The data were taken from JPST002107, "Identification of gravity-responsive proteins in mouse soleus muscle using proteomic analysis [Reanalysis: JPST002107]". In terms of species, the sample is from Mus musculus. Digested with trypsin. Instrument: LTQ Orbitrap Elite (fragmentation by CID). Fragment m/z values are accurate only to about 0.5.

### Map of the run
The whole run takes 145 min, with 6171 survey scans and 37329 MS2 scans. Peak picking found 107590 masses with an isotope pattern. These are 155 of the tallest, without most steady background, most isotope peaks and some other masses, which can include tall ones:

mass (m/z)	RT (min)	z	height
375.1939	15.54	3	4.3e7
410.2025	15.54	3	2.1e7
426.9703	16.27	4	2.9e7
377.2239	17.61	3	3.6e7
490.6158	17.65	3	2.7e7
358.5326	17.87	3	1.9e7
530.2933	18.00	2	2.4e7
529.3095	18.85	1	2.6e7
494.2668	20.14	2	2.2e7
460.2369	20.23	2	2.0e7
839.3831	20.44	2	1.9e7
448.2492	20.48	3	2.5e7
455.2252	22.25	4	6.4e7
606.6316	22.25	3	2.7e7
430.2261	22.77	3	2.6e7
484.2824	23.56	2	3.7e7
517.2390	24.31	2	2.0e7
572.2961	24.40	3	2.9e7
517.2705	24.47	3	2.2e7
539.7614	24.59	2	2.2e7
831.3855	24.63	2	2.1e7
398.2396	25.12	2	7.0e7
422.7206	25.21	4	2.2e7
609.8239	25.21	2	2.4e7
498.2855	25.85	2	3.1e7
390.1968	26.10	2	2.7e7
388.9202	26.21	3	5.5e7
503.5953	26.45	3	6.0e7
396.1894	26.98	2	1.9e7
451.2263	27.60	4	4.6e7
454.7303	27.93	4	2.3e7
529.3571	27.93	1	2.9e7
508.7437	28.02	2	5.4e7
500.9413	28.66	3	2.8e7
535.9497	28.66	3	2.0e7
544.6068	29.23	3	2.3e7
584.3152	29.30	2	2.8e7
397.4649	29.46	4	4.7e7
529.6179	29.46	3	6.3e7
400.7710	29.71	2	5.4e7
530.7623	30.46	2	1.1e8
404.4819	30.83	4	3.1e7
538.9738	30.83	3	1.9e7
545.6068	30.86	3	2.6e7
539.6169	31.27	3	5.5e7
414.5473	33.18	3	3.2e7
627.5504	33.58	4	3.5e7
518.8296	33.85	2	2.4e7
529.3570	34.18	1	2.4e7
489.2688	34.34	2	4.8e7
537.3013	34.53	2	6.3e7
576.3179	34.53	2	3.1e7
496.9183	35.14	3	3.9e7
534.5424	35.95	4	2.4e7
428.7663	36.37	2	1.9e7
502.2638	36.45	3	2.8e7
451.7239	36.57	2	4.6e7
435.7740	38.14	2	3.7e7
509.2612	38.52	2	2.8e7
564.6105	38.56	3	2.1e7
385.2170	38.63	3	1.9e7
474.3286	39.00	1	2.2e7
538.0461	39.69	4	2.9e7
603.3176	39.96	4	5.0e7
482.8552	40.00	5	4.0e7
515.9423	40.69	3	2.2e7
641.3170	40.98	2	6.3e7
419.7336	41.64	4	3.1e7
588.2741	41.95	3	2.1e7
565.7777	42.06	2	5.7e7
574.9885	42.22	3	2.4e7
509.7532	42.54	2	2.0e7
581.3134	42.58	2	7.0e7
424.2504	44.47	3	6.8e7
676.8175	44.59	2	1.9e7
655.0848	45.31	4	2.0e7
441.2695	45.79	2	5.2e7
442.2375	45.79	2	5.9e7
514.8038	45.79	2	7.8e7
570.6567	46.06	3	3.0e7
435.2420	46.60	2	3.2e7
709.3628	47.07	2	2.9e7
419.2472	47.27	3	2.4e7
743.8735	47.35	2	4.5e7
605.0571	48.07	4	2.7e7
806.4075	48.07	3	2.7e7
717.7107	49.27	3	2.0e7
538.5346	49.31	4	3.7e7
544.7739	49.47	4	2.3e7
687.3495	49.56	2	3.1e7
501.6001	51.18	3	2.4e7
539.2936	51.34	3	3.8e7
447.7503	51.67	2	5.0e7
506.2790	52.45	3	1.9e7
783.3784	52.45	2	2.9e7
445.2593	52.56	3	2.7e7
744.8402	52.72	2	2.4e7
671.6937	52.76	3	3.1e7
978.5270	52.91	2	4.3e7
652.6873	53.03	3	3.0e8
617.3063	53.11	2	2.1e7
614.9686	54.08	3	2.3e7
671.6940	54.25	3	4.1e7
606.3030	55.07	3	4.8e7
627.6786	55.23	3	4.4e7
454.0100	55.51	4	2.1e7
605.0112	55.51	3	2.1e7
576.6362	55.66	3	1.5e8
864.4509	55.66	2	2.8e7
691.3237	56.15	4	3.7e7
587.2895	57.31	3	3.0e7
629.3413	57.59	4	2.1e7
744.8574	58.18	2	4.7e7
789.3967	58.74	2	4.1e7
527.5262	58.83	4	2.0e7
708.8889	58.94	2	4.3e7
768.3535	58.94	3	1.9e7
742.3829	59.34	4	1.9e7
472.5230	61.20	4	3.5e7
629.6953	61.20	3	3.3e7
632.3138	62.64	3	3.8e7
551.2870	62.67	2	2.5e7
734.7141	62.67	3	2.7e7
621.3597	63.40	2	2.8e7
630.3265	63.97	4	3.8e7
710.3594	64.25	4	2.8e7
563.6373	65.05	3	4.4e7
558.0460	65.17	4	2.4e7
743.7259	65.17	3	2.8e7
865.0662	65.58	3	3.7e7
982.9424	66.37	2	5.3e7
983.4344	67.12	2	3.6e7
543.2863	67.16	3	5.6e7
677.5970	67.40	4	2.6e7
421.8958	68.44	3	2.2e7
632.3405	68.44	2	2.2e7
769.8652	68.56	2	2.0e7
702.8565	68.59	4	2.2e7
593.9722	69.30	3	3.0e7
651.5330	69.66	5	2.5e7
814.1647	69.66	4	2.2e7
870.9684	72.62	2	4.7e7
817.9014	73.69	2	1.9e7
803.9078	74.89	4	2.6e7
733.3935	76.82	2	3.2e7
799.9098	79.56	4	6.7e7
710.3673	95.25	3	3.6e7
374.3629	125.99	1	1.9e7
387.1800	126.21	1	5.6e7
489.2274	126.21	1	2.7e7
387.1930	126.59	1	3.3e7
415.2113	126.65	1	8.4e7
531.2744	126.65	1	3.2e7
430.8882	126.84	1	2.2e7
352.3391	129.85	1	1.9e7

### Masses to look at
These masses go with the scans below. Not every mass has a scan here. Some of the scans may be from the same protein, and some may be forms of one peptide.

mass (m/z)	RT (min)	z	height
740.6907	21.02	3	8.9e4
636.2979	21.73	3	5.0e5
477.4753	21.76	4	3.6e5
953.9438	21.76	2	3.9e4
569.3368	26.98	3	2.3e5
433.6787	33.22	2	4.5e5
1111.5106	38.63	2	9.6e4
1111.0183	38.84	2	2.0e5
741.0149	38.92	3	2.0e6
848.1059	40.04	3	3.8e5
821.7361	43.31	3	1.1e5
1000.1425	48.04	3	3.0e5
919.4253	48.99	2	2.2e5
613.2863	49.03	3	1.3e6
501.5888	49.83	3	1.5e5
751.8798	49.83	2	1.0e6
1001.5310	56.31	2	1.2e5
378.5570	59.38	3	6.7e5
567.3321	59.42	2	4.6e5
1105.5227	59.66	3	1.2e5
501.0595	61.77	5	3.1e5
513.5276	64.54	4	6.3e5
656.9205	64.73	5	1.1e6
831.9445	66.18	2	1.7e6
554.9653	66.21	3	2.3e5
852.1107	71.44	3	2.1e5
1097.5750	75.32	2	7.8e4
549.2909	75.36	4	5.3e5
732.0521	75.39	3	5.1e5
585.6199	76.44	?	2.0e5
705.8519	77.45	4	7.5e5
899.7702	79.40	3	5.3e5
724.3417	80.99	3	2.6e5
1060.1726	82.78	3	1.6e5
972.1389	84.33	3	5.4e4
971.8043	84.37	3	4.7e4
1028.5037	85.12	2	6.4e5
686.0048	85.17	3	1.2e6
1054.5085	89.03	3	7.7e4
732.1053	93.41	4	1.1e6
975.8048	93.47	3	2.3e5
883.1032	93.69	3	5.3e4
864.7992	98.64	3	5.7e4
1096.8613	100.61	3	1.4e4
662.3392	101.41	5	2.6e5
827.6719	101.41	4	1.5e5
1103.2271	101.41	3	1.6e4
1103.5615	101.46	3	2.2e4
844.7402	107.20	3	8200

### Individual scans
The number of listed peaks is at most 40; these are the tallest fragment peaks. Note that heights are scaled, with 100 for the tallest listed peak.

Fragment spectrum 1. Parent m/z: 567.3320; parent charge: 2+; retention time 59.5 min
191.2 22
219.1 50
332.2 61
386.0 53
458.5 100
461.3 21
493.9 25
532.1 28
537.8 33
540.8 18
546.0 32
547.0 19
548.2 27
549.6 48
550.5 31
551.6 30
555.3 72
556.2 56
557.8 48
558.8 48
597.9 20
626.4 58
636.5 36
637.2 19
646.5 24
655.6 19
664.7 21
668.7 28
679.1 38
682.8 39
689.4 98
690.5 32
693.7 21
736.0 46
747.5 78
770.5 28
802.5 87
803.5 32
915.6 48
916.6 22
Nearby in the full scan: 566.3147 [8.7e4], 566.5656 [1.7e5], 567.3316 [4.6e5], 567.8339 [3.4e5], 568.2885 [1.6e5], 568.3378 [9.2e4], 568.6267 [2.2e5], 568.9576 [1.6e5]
Best match: FALLDLEKGK
Certainty: 99%
From: Myomesin-3 (Myom3, A2ABU4)
Annotation: 458.5 -> y8(2+); 689.4 -> y6; 802.5 -> y7; 332.2 -> y3 or b3; 219.1 -> b2; 915.6 -> y8; 803.5 -> y7 13C; 690.5 -> y6 13C; 493.9 -> y9(2+); 916.6 -> y8 13C; 191.2 -> a2; 461.3 -> y4

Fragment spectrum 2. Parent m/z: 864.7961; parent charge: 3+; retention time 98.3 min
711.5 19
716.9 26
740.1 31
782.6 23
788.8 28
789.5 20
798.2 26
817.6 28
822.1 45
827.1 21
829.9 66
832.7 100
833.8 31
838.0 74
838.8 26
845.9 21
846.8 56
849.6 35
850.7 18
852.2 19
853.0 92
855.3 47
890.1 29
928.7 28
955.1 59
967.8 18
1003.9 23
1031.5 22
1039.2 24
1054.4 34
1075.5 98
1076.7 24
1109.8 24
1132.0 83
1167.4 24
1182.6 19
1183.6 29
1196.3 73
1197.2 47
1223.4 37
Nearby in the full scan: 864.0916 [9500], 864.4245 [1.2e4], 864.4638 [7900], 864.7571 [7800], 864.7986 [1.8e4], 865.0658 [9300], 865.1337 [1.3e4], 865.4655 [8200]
Best match: N(+0.98)LEQTVKDLQHRLDEAEQLALK
Certainty: 40%
Alternative assignments: NLEQTVKDLQHRLDEAEQLALK picked at isotope +1, 25%; NLEQTVKDLQ(+0.98)HRLDEAEQLALK, 10%; NLEQ(+0.98)TVKDLQHRLDEAEQLALK, 5%
From: Myosin-1 (Myh1, Q5SX40) (or a close relative)
Annotation under the best match: 832.7 -> y14(2+); 1075.5 -> b18(2+); 1132.0 -> b19(2+); 846.8 -> b14(2+); 1054.4 -> y18(2+); 890.1 -> y15(2+); 788.8 -> b13(2+) or y20(3+); 1167.4 -> b20(2+); 1003.9 -> y17(2+); 1182.6 -> y20(2+)

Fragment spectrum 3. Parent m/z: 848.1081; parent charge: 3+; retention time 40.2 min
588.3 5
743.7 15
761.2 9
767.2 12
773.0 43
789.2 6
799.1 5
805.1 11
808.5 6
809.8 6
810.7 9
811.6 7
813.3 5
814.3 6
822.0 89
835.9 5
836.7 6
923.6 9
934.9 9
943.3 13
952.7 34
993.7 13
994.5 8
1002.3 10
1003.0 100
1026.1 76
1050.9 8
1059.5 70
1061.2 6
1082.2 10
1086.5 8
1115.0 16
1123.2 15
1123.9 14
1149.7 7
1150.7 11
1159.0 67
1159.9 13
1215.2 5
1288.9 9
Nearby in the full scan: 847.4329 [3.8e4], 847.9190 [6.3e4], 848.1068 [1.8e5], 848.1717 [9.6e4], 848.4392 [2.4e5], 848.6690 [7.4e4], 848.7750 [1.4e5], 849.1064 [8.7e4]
Best match: ILAQITGTEHLTESENDN(+0.98)TKKAK
Certainty: 30%
Alternative assignments: ILAQITGTEHLTESEN(+0.98)DNTKKAK, 25%
Too few site-determining ions to place the modification firmly.
From: PDZ and LIM domain 5 (Pdlim5, Q9CRA2), if the peptide is right
Annotation under the best match: 1026.1 -> b19-18(2+); 1159.0 -> y21(2+); 773.0 -> y21(3+); 1123.2 -> y20(2+); 993.7 -> y18-18(2+); 810.7 -> y22(3+); 923.6 -> y16(2+); 808.5 -> y14(2+); 1215.2 -> y22(2+)

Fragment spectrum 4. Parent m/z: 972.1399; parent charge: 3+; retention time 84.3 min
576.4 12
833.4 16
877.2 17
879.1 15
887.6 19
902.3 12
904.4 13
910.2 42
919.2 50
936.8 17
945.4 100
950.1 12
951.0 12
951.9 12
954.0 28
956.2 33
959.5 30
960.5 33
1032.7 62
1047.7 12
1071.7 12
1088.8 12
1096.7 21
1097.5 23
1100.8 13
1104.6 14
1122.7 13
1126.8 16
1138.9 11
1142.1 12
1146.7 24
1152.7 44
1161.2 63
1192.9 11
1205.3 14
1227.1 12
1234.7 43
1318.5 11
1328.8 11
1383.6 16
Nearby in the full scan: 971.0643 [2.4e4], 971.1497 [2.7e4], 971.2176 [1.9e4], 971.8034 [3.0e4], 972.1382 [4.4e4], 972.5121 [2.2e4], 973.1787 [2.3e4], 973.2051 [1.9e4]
Best match: QGPYFQEPLTWKVTDDC(+57.02)QVLLSC(+57.02)K picked at isotope +2
Certainty: 80%
From: Myomesin-3 (Myom3, A2ABU4), if the peptide is right
Annotation: 910.2 -> y22(3+); 1097.5 -> b18(2+); 1096.7 -> y18(2+); 1383.6 -> b23(2+) or y23-18(2+); 833.4 -> b7-17; 1104.6 -> y9-18; 1122.7 -> y9

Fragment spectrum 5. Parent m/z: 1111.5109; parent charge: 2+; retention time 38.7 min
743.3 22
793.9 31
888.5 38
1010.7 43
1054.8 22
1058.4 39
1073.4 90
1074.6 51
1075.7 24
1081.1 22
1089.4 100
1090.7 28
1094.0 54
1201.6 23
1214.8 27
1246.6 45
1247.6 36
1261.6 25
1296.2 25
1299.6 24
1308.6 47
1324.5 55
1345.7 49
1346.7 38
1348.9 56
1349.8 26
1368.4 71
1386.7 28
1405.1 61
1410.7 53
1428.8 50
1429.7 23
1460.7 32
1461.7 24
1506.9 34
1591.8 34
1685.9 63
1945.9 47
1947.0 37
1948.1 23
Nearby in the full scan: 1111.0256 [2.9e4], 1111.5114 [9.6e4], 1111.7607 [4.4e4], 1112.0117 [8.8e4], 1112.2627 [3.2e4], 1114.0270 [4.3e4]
Best match: LAQ(+0.98)ESTMDVENDKQQLDEK
Certainty: 30%
Alternative assignments: LAQESTMDVENDKQQLDEK picked at isotope +1, 25%; LAQESTMDVEN(+0.98)DKQQLDEK, 25%
From: Myosin-1 (Myh1, Q5SX40), if the peptide is right
Annotation under the best match: 1345.7 -> y11; 1246.6 -> y10; 888.5 -> y7; 1346.7 -> y11 13C; 1247.6 -> y10 13C; 1591.8 -> y13; 1460.7 -> y12; 1461.7 -> y12 13C; 1201.6 -> b11-18; 743.3 -> y6-17; 1054.8 -> y18(2+)

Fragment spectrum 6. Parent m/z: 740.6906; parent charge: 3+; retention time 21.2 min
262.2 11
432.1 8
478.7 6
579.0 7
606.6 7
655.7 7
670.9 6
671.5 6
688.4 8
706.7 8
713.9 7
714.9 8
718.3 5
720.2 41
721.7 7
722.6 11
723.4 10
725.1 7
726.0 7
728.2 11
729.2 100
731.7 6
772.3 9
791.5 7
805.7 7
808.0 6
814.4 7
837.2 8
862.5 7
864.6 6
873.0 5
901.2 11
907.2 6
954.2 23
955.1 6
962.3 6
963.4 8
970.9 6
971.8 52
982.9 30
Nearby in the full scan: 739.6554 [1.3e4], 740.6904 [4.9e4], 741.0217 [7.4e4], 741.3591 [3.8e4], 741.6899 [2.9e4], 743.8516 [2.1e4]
Best match: QKYEETHAELEASQK(+57.02)ESR
Certainty: 20%
Alternative assignments: (+57.02)-QKYEETHAELEASQKESR, 5%; QKYEETHAELEASQKE(+57.02)SR, 5%
Too few site-determining ions to place the modification firmly.
From: Myosin-1 (Myh1, Q5SX40), if the peptide is right
Annotation under the best match: 982.9 -> y16(2+); 262.2 -> y2; 901.2 -> y15(2+); 772.3 -> y13(2+); 706.7 -> b12-18(2+) or b12-17(2+); 721.7 -> y12(2+); 791.5 -> y6; 862.5 -> y7

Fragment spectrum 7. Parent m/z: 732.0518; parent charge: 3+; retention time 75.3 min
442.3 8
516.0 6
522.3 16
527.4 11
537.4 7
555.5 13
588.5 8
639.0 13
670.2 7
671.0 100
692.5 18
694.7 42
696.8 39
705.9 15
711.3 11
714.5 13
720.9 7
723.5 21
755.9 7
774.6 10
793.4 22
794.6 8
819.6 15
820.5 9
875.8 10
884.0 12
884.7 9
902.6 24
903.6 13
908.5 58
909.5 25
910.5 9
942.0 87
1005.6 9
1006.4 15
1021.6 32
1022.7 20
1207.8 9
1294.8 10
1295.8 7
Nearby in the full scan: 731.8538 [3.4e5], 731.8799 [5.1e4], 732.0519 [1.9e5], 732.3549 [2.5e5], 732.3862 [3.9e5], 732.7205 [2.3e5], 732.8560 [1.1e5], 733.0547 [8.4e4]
Best match: IAKDEGANAFFKGAWSNVLR
Certainty: 90%
From: ADP/ATP translocase 1 (Slc25a4, P48962)
Annotation: 671.0 -> y18(3+); 694.7 -> y19(3+); 902.6 -> y8; 819.6 -> y15(2+); 903.6 -> y8 13C; 884.0 -> y16(2+); 711.3 -> b14(2+); 774.6 -> y6; 1005.6 -> y18(2+); 442.3 -> y11(3+); 588.5 -> y5; 755.9 -> y13(2+); 516.0 -> y9(2+)

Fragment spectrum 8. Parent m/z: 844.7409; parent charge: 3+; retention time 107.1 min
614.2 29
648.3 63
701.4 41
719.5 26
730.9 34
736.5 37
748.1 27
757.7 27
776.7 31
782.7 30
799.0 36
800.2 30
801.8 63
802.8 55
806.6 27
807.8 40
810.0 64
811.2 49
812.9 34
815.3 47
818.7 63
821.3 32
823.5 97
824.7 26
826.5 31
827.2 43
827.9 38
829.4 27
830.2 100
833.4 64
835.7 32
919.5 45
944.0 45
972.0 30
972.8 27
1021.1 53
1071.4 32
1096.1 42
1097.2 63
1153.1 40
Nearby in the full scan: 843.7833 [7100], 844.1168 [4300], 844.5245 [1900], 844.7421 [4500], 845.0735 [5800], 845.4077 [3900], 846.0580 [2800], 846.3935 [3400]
Best match: (+43.01)-SSMKTLAYLFSGAAAAAEAESGGGGGK
Certainty: 35%
From: Myosin-1 (Myh1, Q5SX40), if the peptide is right
Annotation: 648.3 -> y8; 919.5 -> y11; 807.8 -> b16(2+); 736.5 -> b14(2+); 748.1 -> y18(2+); 719.5 -> y9

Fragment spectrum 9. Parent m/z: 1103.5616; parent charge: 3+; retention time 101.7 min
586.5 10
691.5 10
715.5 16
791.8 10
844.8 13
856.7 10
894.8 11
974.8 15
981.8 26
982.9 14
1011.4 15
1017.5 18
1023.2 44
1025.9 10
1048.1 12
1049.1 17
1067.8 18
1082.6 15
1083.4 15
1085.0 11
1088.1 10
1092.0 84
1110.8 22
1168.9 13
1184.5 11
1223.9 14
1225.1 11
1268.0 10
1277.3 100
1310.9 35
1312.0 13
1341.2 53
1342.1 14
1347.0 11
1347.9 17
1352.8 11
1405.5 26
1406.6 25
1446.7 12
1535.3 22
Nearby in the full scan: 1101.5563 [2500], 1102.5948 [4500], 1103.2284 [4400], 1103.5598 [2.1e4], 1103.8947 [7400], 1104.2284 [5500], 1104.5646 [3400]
Best match: QIEQEKSELQAALEEAEASLEHEEGKILR picked at isotope +1
Certainty: 75%
Alternative assignments: QIEQEKSELQ(+0.98)AALEEAEASLEHEEGKILR, 10%
Deamidation and a 13C precursor both add about 1 Da.
From: Myosin-1 (Myh1, Q5SX40)
Annotation under the best match: 1023.2 -> y27(3+); 1310.9 -> y11; 981.8 -> y8; 1405.5 -> y25(2+); 1110.8 -> y9; 1067.8 -> b9-18; 715.5 -> y6; 982.9 -> y8 13C; 1223.9 -> y10; 1168.9 -> y21(2+); 844.8 -> y7; 1312.0 -> y11 13C; 1048.1 -> y19(2+); 1225.1 -> y10 13C; 1352.8 -> b24-18(2+); 1268.0 -> y23-18(2+) or b11-17; 791.8 -> y14(2+); 586.5 -> y5; 691.5 -> y12(2+)

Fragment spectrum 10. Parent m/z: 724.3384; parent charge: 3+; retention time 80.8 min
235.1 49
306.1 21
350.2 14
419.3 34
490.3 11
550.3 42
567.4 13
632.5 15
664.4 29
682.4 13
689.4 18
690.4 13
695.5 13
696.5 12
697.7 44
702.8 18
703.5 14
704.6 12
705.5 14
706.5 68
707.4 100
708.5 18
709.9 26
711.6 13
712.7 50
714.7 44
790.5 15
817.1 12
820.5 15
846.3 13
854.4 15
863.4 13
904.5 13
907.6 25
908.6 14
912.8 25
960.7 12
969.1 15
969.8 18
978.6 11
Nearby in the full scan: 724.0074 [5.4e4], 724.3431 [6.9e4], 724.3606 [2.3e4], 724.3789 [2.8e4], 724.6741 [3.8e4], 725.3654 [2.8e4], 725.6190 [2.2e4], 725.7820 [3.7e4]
Best match: SEMKMEIDDLASNMEVISK picked at isotope +1
Certainty: 20%
Alternative assignments: SEMKMEIDDLASN(+0.98)MEVISK, 15%
Deamidation and a 13C precursor both add about 1 Da.
From: Myosin-1 (Myh1, Q5SX40), if the peptide is right
Annotation under the best match: 706.5 -> y6; 907.6 -> y8; 689.4 -> y6-17 or y18-18(3+); 820.5 -> y7; 632.5 -> b11(2+); 908.6 -> y8 13C; 978.6 -> y9

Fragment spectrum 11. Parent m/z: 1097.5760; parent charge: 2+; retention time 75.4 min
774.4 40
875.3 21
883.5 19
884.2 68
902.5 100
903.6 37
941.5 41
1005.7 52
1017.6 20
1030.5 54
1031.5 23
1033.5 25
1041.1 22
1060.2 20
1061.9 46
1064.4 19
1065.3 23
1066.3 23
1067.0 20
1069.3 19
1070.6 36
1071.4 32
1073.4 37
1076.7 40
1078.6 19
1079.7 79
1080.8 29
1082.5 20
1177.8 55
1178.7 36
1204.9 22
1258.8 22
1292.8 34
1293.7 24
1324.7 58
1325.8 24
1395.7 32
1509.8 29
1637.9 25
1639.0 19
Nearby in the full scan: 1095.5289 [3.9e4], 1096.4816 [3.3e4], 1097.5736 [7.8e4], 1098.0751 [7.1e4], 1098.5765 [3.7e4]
The same neutral mass as scan 7, at another charge and at about the same time. The peaks in common include that scan's y6, y8, y16(2+) and y18(2+).
Best match: IAKDEGANAFFKGAWSNVLR
Certainty: 99%
From: ADP/ATP translocase 1 (Slc25a4, P48962)
Annotation: 902.5 -> y8; 884.2 -> y16(2+); 1324.7 -> y11; 1177.8 -> y10; 1030.5 -> y9; 1005.7 -> y18(2+); 941.5 -> y17(2+); 774.4 -> y6; 903.6 -> y8 13C; 1178.7 -> y10 13C; 1292.8 -> b12; 1395.7 -> y12; 1509.8 -> y13; 1637.9 -> y15; 1325.8 -> y11 13C; 1293.7 -> b12 13C; 1031.5 -> y9 13C; 1041.1 -> y19(2+); 1017.6 -> b10; 1639.0 -> y15 13C

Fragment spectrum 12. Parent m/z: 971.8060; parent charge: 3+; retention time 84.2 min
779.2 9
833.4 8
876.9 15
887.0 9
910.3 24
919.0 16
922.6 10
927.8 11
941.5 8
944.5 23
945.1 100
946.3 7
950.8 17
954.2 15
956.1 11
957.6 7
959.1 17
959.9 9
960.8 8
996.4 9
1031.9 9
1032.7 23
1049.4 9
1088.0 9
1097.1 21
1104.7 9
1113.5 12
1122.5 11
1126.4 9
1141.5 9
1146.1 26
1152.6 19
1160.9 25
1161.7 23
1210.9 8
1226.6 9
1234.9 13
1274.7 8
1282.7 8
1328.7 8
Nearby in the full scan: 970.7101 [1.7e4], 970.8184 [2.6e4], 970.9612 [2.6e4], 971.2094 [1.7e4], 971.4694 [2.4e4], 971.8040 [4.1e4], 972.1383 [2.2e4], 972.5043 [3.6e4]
Best match: QGPYFQEPLTWKVTDDC(+57.02)QVLLSC(+57.02)K picked at isotope +1
Certainty: 50%
From: Myomesin-3 (Myom3, A2ABU4), if the peptide is right
Annotation: 1160.9 -> y19(2+); 1122.5 -> y9; 1031.9 -> y17(2+); 833.4 -> b7-17

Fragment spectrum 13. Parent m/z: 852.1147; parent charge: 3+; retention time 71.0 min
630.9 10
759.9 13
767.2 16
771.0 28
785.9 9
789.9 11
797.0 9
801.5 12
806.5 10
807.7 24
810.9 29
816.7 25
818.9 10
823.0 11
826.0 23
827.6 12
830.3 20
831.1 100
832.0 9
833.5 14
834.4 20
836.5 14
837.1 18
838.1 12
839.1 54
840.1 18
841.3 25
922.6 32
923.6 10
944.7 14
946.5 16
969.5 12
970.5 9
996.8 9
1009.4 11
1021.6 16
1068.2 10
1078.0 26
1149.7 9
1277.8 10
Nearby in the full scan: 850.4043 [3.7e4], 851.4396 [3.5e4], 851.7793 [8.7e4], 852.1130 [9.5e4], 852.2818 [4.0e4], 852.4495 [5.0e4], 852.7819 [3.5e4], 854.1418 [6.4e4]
Best match: VGNEYVTKGQTVQQVYNSVGALAK picked at isotope +1
Certainty: 75%
From: Myosin-1 (Myh1, Q5SX40) (or a close relative), if the peptide is right
Annotation: 922.6 -> y9; 1078.0 -> y20(2+); 816.7 -> b15(2+); 807.7 -> b15-18(2+); 767.2 -> b14(2+); 1021.6 -> y10; 923.6 -> y9 13C; 1277.8 -> y12; 1149.7 -> y11

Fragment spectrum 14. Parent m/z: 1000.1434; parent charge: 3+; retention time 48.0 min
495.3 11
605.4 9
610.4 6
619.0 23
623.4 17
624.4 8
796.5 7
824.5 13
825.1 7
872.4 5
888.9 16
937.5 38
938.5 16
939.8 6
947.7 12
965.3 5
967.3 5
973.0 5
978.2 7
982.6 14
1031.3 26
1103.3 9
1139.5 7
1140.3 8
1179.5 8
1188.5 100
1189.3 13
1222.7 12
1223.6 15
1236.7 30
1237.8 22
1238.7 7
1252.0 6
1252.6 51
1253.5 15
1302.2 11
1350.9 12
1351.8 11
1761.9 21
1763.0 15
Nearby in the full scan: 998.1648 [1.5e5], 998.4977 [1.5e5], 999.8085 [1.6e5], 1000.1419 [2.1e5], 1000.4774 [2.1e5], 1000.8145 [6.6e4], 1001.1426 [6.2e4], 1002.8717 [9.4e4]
Best match: GHRGFSGLQGPPGSPGSPGEQ(+0.98)GPSGASGPAGPR
Certainty: 40%
From: Collagen alpha-1(I) chain (Col1a1, P11087), if the peptide is right
Annotation: 623.4 -> y7-18; 1222.7 -> y28(2+); 1179.5 -> b26(2+) or y27(2+); 624.4 -> y7-18 13C; 1139.5 -> y13; 1252.0 -> b28(2+)

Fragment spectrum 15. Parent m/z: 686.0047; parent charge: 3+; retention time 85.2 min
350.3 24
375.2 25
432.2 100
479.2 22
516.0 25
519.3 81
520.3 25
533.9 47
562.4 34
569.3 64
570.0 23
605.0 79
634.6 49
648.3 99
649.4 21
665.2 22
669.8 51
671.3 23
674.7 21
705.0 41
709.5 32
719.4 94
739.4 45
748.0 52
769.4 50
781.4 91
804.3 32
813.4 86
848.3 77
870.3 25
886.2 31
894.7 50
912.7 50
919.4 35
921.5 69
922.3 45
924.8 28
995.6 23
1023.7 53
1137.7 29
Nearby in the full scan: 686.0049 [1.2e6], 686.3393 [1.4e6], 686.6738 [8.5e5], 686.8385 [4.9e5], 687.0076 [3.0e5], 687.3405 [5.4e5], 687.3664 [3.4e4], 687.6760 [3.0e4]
Best match: TLAYLFSGAAAAAEAESGGGGGK
Certainty: 99%
From: Myosin-1 (Myh1, Q5SX40)
Annotation: 432.2 -> y6; 648.3 -> y8; 719.4 -> y9; 813.4 -> b17(2+); 519.3 -> y7; 605.0 -> b13(2+); 848.3 -> y10; 921.5 -> y21(2+); 569.3 -> b12(2+); 748.0 -> y18(2+); 669.8 -> b14(2+); 769.4 -> b16(2+); 533.9 -> b11(2+); 705.0 -> b15(2+); 919.4 -> y11; 562.4 -> b5; 804.3 -> y19(2+); 709.5 -> b6; 886.2 -> y20(2+); 1137.7 -> b12; 870.3 -> b19(2+); 375.2 -> y5; 520.3 -> y7 13C; 995.6 -> b10; 649.4 -> y8 13C; 674.7 -> y17(2+)

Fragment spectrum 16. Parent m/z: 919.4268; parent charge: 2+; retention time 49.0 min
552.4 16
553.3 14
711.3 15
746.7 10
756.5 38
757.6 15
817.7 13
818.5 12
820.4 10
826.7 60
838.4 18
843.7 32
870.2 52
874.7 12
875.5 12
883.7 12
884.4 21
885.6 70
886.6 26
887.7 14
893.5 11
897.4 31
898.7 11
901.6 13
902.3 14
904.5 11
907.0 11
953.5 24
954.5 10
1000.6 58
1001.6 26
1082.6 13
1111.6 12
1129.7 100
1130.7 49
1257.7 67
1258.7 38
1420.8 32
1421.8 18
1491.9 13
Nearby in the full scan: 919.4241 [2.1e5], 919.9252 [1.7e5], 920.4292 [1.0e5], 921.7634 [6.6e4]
Best match: VSC(+57.02)AYKEDEGFYTIR
Certainty: 99%
From: Myomesin-3 (Myom3, A2ABU4)
Annotation: 1129.7 -> y9; 885.6 -> y7; 1257.7 -> y10; 826.7 -> y13(2+); 1000.6 -> y8; 870.2 -> y14(2+); 1130.7 -> y9 13C; 1258.7 -> y10 13C; 756.5 -> y6; 1420.8 -> y11; 886.6 -> y7 13C; 1001.6 -> y8 13C; 953.5 -> b8; 838.4 -> b7; 1421.8 -> y11 13C; 552.4 -> y4; 757.6 -> y6 13C; 1491.9 -> y12; 817.7 -> y13-18(2+); 1082.6 -> b9; 1111.6 -> y9-18 or a10; 820.4 -> b7-18; 746.7 -> y12(2+); 954.5 -> b8 13C

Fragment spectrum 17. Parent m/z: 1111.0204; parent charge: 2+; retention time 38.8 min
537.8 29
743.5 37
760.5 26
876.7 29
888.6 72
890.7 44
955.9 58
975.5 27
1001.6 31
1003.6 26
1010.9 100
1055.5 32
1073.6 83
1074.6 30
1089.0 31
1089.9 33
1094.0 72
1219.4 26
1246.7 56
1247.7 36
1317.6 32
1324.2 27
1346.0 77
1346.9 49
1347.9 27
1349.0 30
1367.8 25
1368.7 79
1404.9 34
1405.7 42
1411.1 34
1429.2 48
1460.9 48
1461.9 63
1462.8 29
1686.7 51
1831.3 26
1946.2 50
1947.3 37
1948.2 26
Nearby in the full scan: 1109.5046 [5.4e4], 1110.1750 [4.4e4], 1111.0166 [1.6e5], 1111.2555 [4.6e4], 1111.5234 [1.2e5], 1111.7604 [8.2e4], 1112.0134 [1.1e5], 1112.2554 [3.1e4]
Best match: LAQESTMDVENDKQQLDEK
Certainty: 99%
From: Myosin-1 (Myh1, Q5SX40)
Annotation: 1346.0 -> y11; 888.6 -> y7; 1461.9 -> b13; 1246.7 -> y10; 1946.2 -> b17; 1346.9 -> y11 13C; 1460.9 -> y12; 890.7 -> y15(2+); 1947.3 -> b17 13C; 1247.7 -> y10 13C; 1462.8 -> b13 13C; 876.7 -> b8; 975.5 -> b9; 1831.3 -> b16; 760.5 -> y6; 1003.6 -> y8

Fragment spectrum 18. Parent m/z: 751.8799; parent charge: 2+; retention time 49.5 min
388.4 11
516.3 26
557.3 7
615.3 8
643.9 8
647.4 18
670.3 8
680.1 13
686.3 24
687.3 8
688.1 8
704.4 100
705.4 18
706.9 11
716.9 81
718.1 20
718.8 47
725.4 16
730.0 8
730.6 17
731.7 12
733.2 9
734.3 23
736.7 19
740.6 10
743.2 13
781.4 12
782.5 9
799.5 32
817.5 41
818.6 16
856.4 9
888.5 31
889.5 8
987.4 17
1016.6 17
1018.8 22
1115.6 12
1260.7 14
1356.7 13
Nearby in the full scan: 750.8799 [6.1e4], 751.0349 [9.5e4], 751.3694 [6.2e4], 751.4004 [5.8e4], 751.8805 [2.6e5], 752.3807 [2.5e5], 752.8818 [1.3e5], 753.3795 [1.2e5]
Best match: IEDEQALGMQLQK
Certainty: 99%
From: Myosin-1 (Myh1, Q5SX40) (or a close relative)
Annotation: 704.4 -> y6; 817.5 -> y7; 799.5 -> b7; 888.5 -> y8; 516.3 -> y4; 686.3 -> b6; 705.4 -> y6 13C; 647.4 -> y5; 987.4 -> b9; 1016.6 -> y9; 818.6 -> y7 13C; 1260.7 -> y11; 1356.7 -> b12; 743.2 -> p-18(2+); 1115.6 -> b10; 781.4 -> b7-18; 388.4 -> y3; 856.4 -> b8; 615.3 -> b5; 687.3 -> b6 13C; 889.5 -> y8 13C

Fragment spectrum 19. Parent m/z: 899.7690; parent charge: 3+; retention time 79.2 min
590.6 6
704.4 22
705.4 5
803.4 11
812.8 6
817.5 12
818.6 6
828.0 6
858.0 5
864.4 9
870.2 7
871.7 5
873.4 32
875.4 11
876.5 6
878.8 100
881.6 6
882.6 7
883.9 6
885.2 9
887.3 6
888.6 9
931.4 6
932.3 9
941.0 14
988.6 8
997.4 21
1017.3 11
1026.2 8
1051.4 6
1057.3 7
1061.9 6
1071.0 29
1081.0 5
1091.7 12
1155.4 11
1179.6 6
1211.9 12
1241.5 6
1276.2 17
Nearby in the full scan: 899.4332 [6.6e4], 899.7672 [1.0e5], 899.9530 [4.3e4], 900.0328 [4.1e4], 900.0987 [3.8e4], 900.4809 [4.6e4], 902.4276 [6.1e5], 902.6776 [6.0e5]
Best match: EFEMSNLQSKIEDEQ(+0.98)ALGMQLQK
Certainty: 35%
Alternative assignments: EFEMSN(+0.98)LQSKIEDEQALGMQLQK, 30%; EFEMSNLQ(+0.98)SKIEDEQALGMQLQK, 15%
Too few site-determining ions to place the modification firmly.
From: Myosin-1 (Myh1, Q5SX40) (or a close relative), if the peptide is right
Annotation under the best match: 704.4 -> y6; 997.4 -> b17(2+); 941.0 -> b16(2+); 1211.9 -> b21(2+); 1091.7 -> b19(2+); 817.5 -> y7; 1155.4 -> b20(2+); 1017.3 -> y9 or b18-18(2+); 888.6 -> y8; 988.6 -> b17-18(2+); 1026.2 -> b18(2+); 818.6 -> y7 13C; 705.4 -> y6 13C; 1081.0 -> y19(2+)

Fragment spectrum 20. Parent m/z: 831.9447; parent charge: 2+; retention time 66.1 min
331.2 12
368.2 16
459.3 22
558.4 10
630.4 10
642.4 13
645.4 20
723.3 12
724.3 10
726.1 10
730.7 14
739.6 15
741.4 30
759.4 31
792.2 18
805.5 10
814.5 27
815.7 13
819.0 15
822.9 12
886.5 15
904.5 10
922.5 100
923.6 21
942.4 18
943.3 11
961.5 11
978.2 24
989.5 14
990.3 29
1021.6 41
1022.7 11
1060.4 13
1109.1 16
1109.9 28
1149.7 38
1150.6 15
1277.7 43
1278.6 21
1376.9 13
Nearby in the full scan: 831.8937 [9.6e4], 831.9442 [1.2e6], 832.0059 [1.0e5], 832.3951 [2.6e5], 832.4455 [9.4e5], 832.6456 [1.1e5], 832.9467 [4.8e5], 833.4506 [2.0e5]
Best match: GQTVQQVYNSVGALAK
Certainty: 99%
From: Myosin-1 (Myh1, Q5SX40) (or a close relative)
Annotation: 922.5 -> y9; 1277.7 -> y12; 1021.6 -> y10; 1149.7 -> y11; 759.4 -> y8; 741.4 -> b7; 459.3 -> y5; 1278.6 -> y12 13C; 923.6 -> y9 13C; 645.4 -> y7; 368.2 -> b4-18; 886.5 -> b8-18; 1150.6 -> y11 13C; 739.6 -> y14(2+); 1376.9 -> y13; 642.4 -> b6; 331.2 -> y3; 822.9 -> p-18(2+); 723.3 -> b7-18; 1022.7 -> y10 13C; 558.4 -> y6; 904.5 -> b8

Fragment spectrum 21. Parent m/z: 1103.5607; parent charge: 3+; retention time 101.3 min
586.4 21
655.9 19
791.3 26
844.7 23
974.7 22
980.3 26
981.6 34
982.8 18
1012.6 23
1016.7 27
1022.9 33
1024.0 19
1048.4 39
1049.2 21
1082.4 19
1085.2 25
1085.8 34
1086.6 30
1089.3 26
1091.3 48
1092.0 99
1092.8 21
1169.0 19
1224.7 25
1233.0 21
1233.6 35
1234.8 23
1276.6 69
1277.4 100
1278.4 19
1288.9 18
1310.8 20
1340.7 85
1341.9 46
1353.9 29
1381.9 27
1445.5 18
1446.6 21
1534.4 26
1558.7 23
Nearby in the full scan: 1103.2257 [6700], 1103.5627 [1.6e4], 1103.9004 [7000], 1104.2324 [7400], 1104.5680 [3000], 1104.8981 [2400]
Best match: QIEQEKSELQAALEEAEASLEHEEGKILR picked at isotope +1
Certainty: 75%
From: Myosin-1 (Myh1, Q5SX40), if the peptide is right
Annotation: 1340.7 -> y24(2+); 1276.6 -> y23(2+); 1048.4 -> y19(2+); 1233.6 -> y22(2+); 1085.8 -> b9; 981.6 -> y8; 1022.9 -> y27(3+); 1381.9 -> y12; 980.3 -> y26(3+); 844.7 -> y7; 1012.6 -> y18(2+); 586.4 -> y5; 1233.0 -> b22(2+); 1310.8 -> y11; 1169.0 -> y21(2+); 655.9 -> y11(2+); 1445.5 -> b26-18(2+)

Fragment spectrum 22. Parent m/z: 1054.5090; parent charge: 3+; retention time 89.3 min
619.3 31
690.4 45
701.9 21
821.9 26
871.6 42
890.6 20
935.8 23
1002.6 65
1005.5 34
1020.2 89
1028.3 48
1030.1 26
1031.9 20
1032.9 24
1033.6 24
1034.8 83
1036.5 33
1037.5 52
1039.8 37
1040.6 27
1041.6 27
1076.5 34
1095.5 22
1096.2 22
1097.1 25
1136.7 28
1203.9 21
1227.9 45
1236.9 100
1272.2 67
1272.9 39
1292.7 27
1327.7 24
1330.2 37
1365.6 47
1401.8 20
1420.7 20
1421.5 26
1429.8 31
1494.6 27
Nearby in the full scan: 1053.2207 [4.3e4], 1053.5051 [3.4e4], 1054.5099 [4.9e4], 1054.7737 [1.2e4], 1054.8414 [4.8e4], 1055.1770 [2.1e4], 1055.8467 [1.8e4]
Best match: MVALMQEKNDLQLQVQSEADSLADAEER
Certainty: 90%
From: Myosin-1 (Myh1, Q5SX40)
Annotation: 1236.9 -> b22(2+); 1034.8 -> b18-18(2+); 1272.2 -> b23(2+); 1365.6 -> b25(2+); 690.4 -> y6; 871.6 -> b15(2+); 1076.5 -> y10; 1005.5 -> y9; 619.3 -> y5; 1429.8 -> b26(2+); 1136.7 -> b20(2+); 1494.6 -> b27(2+); 1292.7 -> y12; 821.9 -> b14(2+); 935.8 -> b16(2+); 1401.8 -> b12; 890.6 -> y8; 1420.7 -> y13

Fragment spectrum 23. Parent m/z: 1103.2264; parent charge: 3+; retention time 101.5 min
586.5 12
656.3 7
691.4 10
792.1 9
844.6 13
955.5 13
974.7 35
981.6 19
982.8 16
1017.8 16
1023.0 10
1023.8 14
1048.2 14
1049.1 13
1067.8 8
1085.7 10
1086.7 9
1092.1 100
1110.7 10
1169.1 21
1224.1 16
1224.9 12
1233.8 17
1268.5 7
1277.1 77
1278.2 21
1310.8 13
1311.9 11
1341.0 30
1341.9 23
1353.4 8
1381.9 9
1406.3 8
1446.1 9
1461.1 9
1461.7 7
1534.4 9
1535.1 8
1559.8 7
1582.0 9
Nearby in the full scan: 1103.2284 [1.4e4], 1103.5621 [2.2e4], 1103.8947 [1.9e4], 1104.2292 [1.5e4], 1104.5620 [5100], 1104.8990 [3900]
Best match: QIEQEKSELQAALEEAEASLEHEEGKILR
Certainty: 90%
From: Myosin-1 (Myh1, Q5SX40)
Annotation: 1341.0 -> y24(2+); 981.6 -> y8; 1048.2 -> y19(2+); 1310.8 -> y11; 844.6 -> y7; 586.5 -> y5; 1311.9 -> y11 13C; 1085.7 -> b9; 691.4 -> y12(2+); 1110.7 -> y9; 1023.0 -> y27(3+); 1086.7 -> b9 13C; 1582.0 -> y14; 1381.9 -> y12; 1067.8 -> b9-18; 656.3 -> y11(2+); 1268.5 -> y23-17(2+)

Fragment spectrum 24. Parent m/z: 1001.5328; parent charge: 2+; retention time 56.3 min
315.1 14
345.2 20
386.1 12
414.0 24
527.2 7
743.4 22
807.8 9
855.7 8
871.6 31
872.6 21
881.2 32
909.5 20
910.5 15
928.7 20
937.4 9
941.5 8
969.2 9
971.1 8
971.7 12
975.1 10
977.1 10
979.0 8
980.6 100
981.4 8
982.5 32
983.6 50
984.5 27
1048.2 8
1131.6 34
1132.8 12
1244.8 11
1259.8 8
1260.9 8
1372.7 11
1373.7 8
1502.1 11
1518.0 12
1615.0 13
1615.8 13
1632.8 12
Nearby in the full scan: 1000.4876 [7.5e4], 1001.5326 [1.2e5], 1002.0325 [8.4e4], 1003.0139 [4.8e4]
Best match: (+57.02)-ALKDEEKMELQEIQLK
Certainty: 80%
Alternative assignments: ALK(+57.02)DEEKMELQEIQLK, 5%
Too few site-determining ions to place the modification firmly.
From: Tropomyosin alpha-3 chain (Tpm3, P21107)
Annotation under the best match: 983.6 -> y8-17; 1131.6 -> y9 or b9; 881.2 -> y14(2+); 871.6 -> y7 or b7; 743.4 -> b6; 928.7 -> b15(2+) or y15-18(2+); 1615.8 -> b13 13C; 1615.0 -> b13; 1518.0 -> y12; 1632.8 -> y13; 1372.7 -> b11; 1244.8 -> b10; 1502.1 -> b12; 1259.8 -> y10; 1260.9 -> y10 13C; 1373.7 -> b11 13C

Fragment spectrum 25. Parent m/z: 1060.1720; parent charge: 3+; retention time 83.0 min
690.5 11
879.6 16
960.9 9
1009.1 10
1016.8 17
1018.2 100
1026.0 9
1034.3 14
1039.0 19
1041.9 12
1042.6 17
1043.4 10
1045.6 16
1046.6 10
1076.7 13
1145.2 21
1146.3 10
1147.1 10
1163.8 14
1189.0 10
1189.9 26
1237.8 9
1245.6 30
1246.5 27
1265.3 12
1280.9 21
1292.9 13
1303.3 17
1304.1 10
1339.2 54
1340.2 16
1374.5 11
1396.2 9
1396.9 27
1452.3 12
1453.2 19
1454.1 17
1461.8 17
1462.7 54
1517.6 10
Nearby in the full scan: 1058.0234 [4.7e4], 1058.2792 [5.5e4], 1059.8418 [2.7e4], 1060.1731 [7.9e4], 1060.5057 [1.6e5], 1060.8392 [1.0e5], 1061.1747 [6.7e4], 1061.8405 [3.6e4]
Best match: M(+15.99)VALMQEKNDLQLQVQSEADSLADAEER picked at isotope +1
Certainty: 15%
Alternative assignments: M(+15.99)VALMQEKN(+0.98)DLQLQVQSEADSLADAEER, 5%; M(+15.99)VALMQEKNDLQLQVQ(+0.98)SEADSLADAEER, 5%
From: Myosin-1 (Myh1, Q5SX40), if the peptide is right
Annotation under the best match: 1042.6 -> b18-18(2+); 879.6 -> b15(2+); 1076.7 -> y10; 1374.5 -> y24(2+); 690.5 -> b6 or y6

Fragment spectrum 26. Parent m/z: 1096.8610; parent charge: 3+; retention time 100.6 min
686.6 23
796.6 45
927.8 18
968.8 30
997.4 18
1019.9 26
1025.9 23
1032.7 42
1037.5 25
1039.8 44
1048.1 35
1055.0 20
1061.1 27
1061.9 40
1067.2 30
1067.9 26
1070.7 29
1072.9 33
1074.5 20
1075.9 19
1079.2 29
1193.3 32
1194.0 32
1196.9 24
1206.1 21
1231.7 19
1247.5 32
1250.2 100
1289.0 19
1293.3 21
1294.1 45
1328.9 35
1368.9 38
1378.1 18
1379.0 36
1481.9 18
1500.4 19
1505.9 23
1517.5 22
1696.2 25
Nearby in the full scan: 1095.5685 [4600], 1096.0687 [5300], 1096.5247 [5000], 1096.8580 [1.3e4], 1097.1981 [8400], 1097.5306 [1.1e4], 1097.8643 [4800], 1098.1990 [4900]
Best match: GSLFQVASLQDC(+57.02)FLQQSEPLAATSTGDFNR picked at isotope +1
Certainty: 60%
From: Thrombospondin-4 (Thbs4, Q9Z1T2), if the peptide is right
Annotation: 796.6 -> y7; 1039.8 -> y10; 1379.0 -> y13; 1328.9 -> y24(2+); 1193.3 -> y21(2+); 968.8 -> y9; 686.6 -> b7-17; 1293.3 -> y23(2+); 1289.0 -> b12-18; 1500.4 -> b28(2+)

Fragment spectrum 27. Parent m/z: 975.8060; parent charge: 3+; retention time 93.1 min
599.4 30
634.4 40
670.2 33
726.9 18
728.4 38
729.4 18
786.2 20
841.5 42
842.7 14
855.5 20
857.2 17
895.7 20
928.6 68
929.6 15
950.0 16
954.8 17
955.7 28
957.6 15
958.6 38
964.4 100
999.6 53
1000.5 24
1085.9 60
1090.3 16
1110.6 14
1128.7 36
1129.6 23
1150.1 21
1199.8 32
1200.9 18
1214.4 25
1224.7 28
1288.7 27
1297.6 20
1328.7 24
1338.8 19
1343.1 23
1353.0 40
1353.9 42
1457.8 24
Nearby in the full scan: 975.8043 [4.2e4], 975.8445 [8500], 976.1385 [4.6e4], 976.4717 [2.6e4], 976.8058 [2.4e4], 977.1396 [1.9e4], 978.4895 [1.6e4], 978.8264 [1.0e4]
Against scan 23, the neutral mass is about 382.26 Da lighter. Shifted by that mass: that scan's y8 to 599.4 (y5 here), y9 to 728.4 (y6 here), y11 to 928.6 (y8 here), y12 to 999.6 (y9 here), y14 to 1199.8 (y11 here).
Best match: QIEQEKSELQAALEEAEASLEHEEGK
Certainty: 99%
From: Myosin-1 (Myh1, Q5SX40)
Annotation: 964.4 -> b17(2+); 928.6 -> y8; 1085.9 -> y20(2+); 999.6 -> y9; 841.5 -> y7; 728.4 -> y6; 1128.7 -> y10; 1199.8 -> y11; 599.4 -> y5; 1214.4 -> y22(2+); 1457.8 -> y13; 1328.7 -> y12; 1000.5 -> y9 13C; 1343.1 -> y24(2+); 1129.6 -> y10 13C; 786.2 -> y14(2+); 895.7 -> y24(3+); 1297.6 -> b23(2+); 1338.8 -> b12-17; 1200.9 -> y11 13C; 857.2 -> y16(2+); 929.6 -> y8 13C; 1110.6 -> y10-18

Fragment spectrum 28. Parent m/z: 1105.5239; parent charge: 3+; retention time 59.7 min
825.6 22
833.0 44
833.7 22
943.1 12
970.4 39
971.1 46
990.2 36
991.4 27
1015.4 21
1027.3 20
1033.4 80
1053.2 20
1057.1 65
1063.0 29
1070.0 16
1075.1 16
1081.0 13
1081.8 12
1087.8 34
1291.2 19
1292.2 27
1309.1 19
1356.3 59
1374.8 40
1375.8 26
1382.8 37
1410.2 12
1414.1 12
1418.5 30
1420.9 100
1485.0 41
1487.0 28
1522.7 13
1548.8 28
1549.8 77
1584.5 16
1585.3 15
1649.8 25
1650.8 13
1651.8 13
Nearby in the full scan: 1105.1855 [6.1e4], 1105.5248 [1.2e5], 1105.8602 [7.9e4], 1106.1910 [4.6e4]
Best match: SALAHALQSSRHDC(+57.02)DLLREQYEEEQEAK picked at isotope +1
Certainty: 35%
From: Myosin-1 (Myh1, Q5SX40), if the peptide is right
Annotation: 833.0 -> y13(2+); 1374.8 -> b13; 970.4 -> y15(2+); 990.2 -> b25(3+); 1548.8 -> b26(2+); 1375.8 -> b13 13C; 1649.8 -> b15; 825.6 -> b15(2+); 1291.2 -> b22(2+); 1584.5 -> b27(2+); 1650.8 -> b15 13C; 1081.0 -> b19(2+)

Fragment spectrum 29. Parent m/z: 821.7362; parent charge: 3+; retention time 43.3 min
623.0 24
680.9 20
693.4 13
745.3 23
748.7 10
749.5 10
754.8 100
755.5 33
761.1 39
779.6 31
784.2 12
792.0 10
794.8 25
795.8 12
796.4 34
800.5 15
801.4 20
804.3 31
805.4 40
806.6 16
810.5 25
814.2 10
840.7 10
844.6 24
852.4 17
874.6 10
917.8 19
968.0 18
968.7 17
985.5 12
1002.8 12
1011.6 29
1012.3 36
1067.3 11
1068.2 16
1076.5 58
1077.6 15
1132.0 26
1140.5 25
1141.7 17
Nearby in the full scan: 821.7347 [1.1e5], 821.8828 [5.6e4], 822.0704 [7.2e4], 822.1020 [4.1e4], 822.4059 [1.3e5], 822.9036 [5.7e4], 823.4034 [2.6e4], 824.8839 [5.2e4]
Best match: LAQESTMDVENDKQQ(+0.98)LDEKLK
Certainty: 50%
Alternative assignments: LAQESTMDVEN(+0.98)DKQQLDEKLK, 25%; LAQESTMDVENDKQ(+0.98)QLDEKLK, 15%
Too few site-determining ions to place the modification firmly.
From: Myosin-1 (Myh1, Q5SX40)
Annotation under the best match: 1076.5 -> y18(2+); 1011.6 -> y17(2+); 1140.5 -> y19(2+); 745.3 -> y6 or y12(2+); 917.8 -> y15(2+); 968.0 -> y16(2+); 985.5 -> y8-17; 874.6 -> y7

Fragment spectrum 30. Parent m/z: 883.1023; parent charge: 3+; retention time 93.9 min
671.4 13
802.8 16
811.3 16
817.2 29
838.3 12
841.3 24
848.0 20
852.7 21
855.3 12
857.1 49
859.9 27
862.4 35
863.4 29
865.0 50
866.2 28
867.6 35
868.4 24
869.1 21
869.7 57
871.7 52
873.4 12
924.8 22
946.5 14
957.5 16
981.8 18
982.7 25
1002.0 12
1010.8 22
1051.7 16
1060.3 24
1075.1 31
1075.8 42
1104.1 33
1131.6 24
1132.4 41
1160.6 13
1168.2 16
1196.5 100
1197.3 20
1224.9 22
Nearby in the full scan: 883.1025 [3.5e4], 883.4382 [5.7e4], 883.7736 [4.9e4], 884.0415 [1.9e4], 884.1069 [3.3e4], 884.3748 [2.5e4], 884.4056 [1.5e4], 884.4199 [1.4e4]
Best match: (+57.02)-AKELWDTLYQLETDKFEFGEK
Certainty: 25%
Alternative assignments: AK(+57.02)ELWDTLYQLETDKFEFGEK, 15%
Too few site-determining ions to place the modification firmly.
From: Troponin T, fast skeletal muscle (Tnnt3, Q9QZ47), if the peptide is right
Annotation under the best match: 1196.5 -> y19(2+); 1075.1 -> y17(2+); 1131.6 -> y18(2+); 924.8 -> y15(2+); 981.8 -> y16(2+); 946.5 -> b15(2+); 1160.6 -> b9-17

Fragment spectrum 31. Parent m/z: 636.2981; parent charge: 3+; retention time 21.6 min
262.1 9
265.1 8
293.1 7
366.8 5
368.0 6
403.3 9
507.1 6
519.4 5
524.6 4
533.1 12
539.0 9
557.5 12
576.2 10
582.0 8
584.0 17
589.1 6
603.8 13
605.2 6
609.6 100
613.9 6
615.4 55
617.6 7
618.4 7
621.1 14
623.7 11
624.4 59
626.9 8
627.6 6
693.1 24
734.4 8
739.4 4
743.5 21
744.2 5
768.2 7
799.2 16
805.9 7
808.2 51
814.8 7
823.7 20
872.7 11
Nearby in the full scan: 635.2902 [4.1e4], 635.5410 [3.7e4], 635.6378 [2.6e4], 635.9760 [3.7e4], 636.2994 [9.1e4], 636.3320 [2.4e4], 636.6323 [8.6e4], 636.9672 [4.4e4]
Best match: YEETHAELEASQKESR
Certainty: 99%
From: Myosin-1 (Myh1, Q5SX40)
Annotation: 624.4 -> y11(2+); 615.4 -> y11-18(2+); 808.2 -> y14(2+); 693.1 -> y12(2+); 743.5 -> y13(2+); 823.7 -> b14(2+); 872.7 -> y15(2+); 403.3 -> y7(2+); 262.1 -> y2; 539.0 -> y14(3+); 734.4 -> y6; 265.1 -> a2; 293.1 -> b2; 589.1 -> y10(2+); 519.4 -> y4; 524.6 -> y9(2+)

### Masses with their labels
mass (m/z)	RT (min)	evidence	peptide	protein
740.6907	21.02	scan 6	QKYEETHAELEASQK(+57.02)ESR (only a guess)	Myh1, if the peptide is right
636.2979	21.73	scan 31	YEETHAELEASQKESR	Myh1
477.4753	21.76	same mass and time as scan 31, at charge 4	YEETHAELEASQKESR	Myh1
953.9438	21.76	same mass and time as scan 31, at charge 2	YEETHAELEASQKESR	Myh1
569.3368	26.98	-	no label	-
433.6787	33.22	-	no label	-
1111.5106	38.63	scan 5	LAQ(+0.98)ESTMDVENDKQQLDEK (only a guess)	Myh1, if the peptide is right
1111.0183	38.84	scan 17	LAQESTMDVENDKQQLDEK	Myh1
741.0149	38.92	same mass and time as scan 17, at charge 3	LAQESTMDVENDKQQLDEK	Myh1
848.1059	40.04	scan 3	ILAQITGTEHLTESENDN(+0.98)TKKAK (only a guess)	Pdlim5, if the peptide is right
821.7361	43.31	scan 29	LAQESTMDVENDKQQ(+0.98)LDEKLK (site uncertain)	Myh1
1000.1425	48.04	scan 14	GHRGFSGLQGPPGSPGSPGEQ(+0.98)GPSGASGPAGPR (only a guess)	Col1a1, if the peptide is right
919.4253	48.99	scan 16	VSC(+57.02)AYKEDEGFYTIR	Myom3
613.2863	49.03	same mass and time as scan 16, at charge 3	VSC(+57.02)AYKEDEGFYTIR	Myom3
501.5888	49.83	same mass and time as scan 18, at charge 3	IEDEQALGMQLQK	Myh1 (or a close relative)
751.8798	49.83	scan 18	IEDEQALGMQLQK	Myh1 (or a close relative)
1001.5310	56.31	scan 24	(+57.02)-ALKDEEKMELQEIQLK (site uncertain)	Tpm3
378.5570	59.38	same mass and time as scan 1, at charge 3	FALLDLEKGK	Myom3
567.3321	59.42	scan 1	FALLDLEKGK	Myom3
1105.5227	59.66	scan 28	SALAHALQSSRHDC(+57.02)DLLREQYEEEQEAK picked at isotope +1 (only a guess)	Myh1, if the peptide is right
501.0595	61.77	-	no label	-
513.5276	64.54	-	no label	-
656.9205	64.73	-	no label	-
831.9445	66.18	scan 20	GQTVQQVYNSVGALAK	Myh1 (or a close relative)
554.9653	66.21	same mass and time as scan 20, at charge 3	GQTVQQVYNSVGALAK	Myh1 (or a close relative)
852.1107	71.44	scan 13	VGNEYVTKGQTVQQVYNSVGALAK picked at isotope +1 (uncertain)	Myh1 (or a close relative), if the peptide is right
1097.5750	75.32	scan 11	IAKDEGANAFFKGAWSNVLR	Slc25a4
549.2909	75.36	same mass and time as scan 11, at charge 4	IAKDEGANAFFKGAWSNVLR	Slc25a4
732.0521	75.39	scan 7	IAKDEGANAFFKGAWSNVLR	Slc25a4
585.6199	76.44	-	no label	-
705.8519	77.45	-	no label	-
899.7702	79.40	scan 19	EFEMSNLQSKIEDEQ(+0.98)ALGMQLQK (only a guess)	Myh1 (or a close relative), if the peptide is right
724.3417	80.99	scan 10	SEMKMEIDDLASNMEVISK picked at isotope +1 (only a guess)	Myh1, if the peptide is right
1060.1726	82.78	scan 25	M(+15.99)VALMQEKNDLQLQVQSEADSLADAEER picked at isotope +1 (only a guess)	Myh1, if the peptide is right
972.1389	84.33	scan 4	QGPYFQEPLTWKVTDDC(+57.02)QVLLSC(+57.02)K picked at isotope +2 (uncertain)	Myom3, if the peptide is right
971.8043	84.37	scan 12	QGPYFQEPLTWKVTDDC(+57.02)QVLLSC(+57.02)K picked at isotope +1 (uncertain)	Myom3, if the peptide is right
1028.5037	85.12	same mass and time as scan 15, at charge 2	TLAYLFSGAAAAAEAESGGGGGK	Myh1
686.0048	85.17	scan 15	TLAYLFSGAAAAAEAESGGGGGK	Myh1
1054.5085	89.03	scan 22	MVALMQEKNDLQLQVQSEADSLADAEER	Myh1
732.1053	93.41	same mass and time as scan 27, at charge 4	QIEQEKSELQAALEEAEASLEHEEGK	Myh1
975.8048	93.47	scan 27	QIEQEKSELQAALEEAEASLEHEEGK	Myh1
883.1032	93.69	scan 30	(+57.02)-AKELWDTLYQLETDKFEFGEK (only a guess)	Tnnt3, if the peptide is right
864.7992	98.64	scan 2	N(+0.98)LEQTVKDLQHRLDEAEQLALK (modification uncertain)	Myh1 (or a close relative)
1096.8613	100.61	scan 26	GSLFQVASLQDC(+57.02)FLQQSEPLAATSTGDFNR picked at isotope +1 (uncertain)	Thbs4, if the peptide is right
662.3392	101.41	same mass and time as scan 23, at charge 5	QIEQEKSELQAALEEAEASLEHEEGKILR	Myh1
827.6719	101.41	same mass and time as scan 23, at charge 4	QIEQEKSELQAALEEAEASLEHEEGKILR	Myh1
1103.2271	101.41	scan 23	QIEQEKSELQAALEEAEASLEHEEGKILR	Myh1
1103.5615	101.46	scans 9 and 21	QIEQEKSELQAALEEAEASLEHEEGKILR picked at isotope +1 (uncertain)	Myh1, if the peptide is right
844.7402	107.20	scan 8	(+43.01)-SSMKTLAYLFSGAAAAAEAESGGGGGK (only a guess)	Myh1, if the peptide is right

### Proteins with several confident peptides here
- Scans 1 and 16: 2 peptides of Myomesin-3 (Myom3, A2ABU4). These scans cover residues 333-347 and 561-570 of its 1439 residues. Scans 4 and 12 may belong here too.
- Scans 2, 9, 15, 17, 18, 20, 22, 23, 27, 29 and 31: 10 peptides of Myosin-1 (Myh1, Q5SX40). These scans cover residues 417-432, 619-641, 884-911, 1068-1088, 1101-1113, 1467-1482, 1539-1567 and 1792-1813 of its 1942 residues. 3 of the peptides could also come from a close relative. Scans 5, 6, 8, 10, 13, 19, 21, 25 and 28 may belong here too.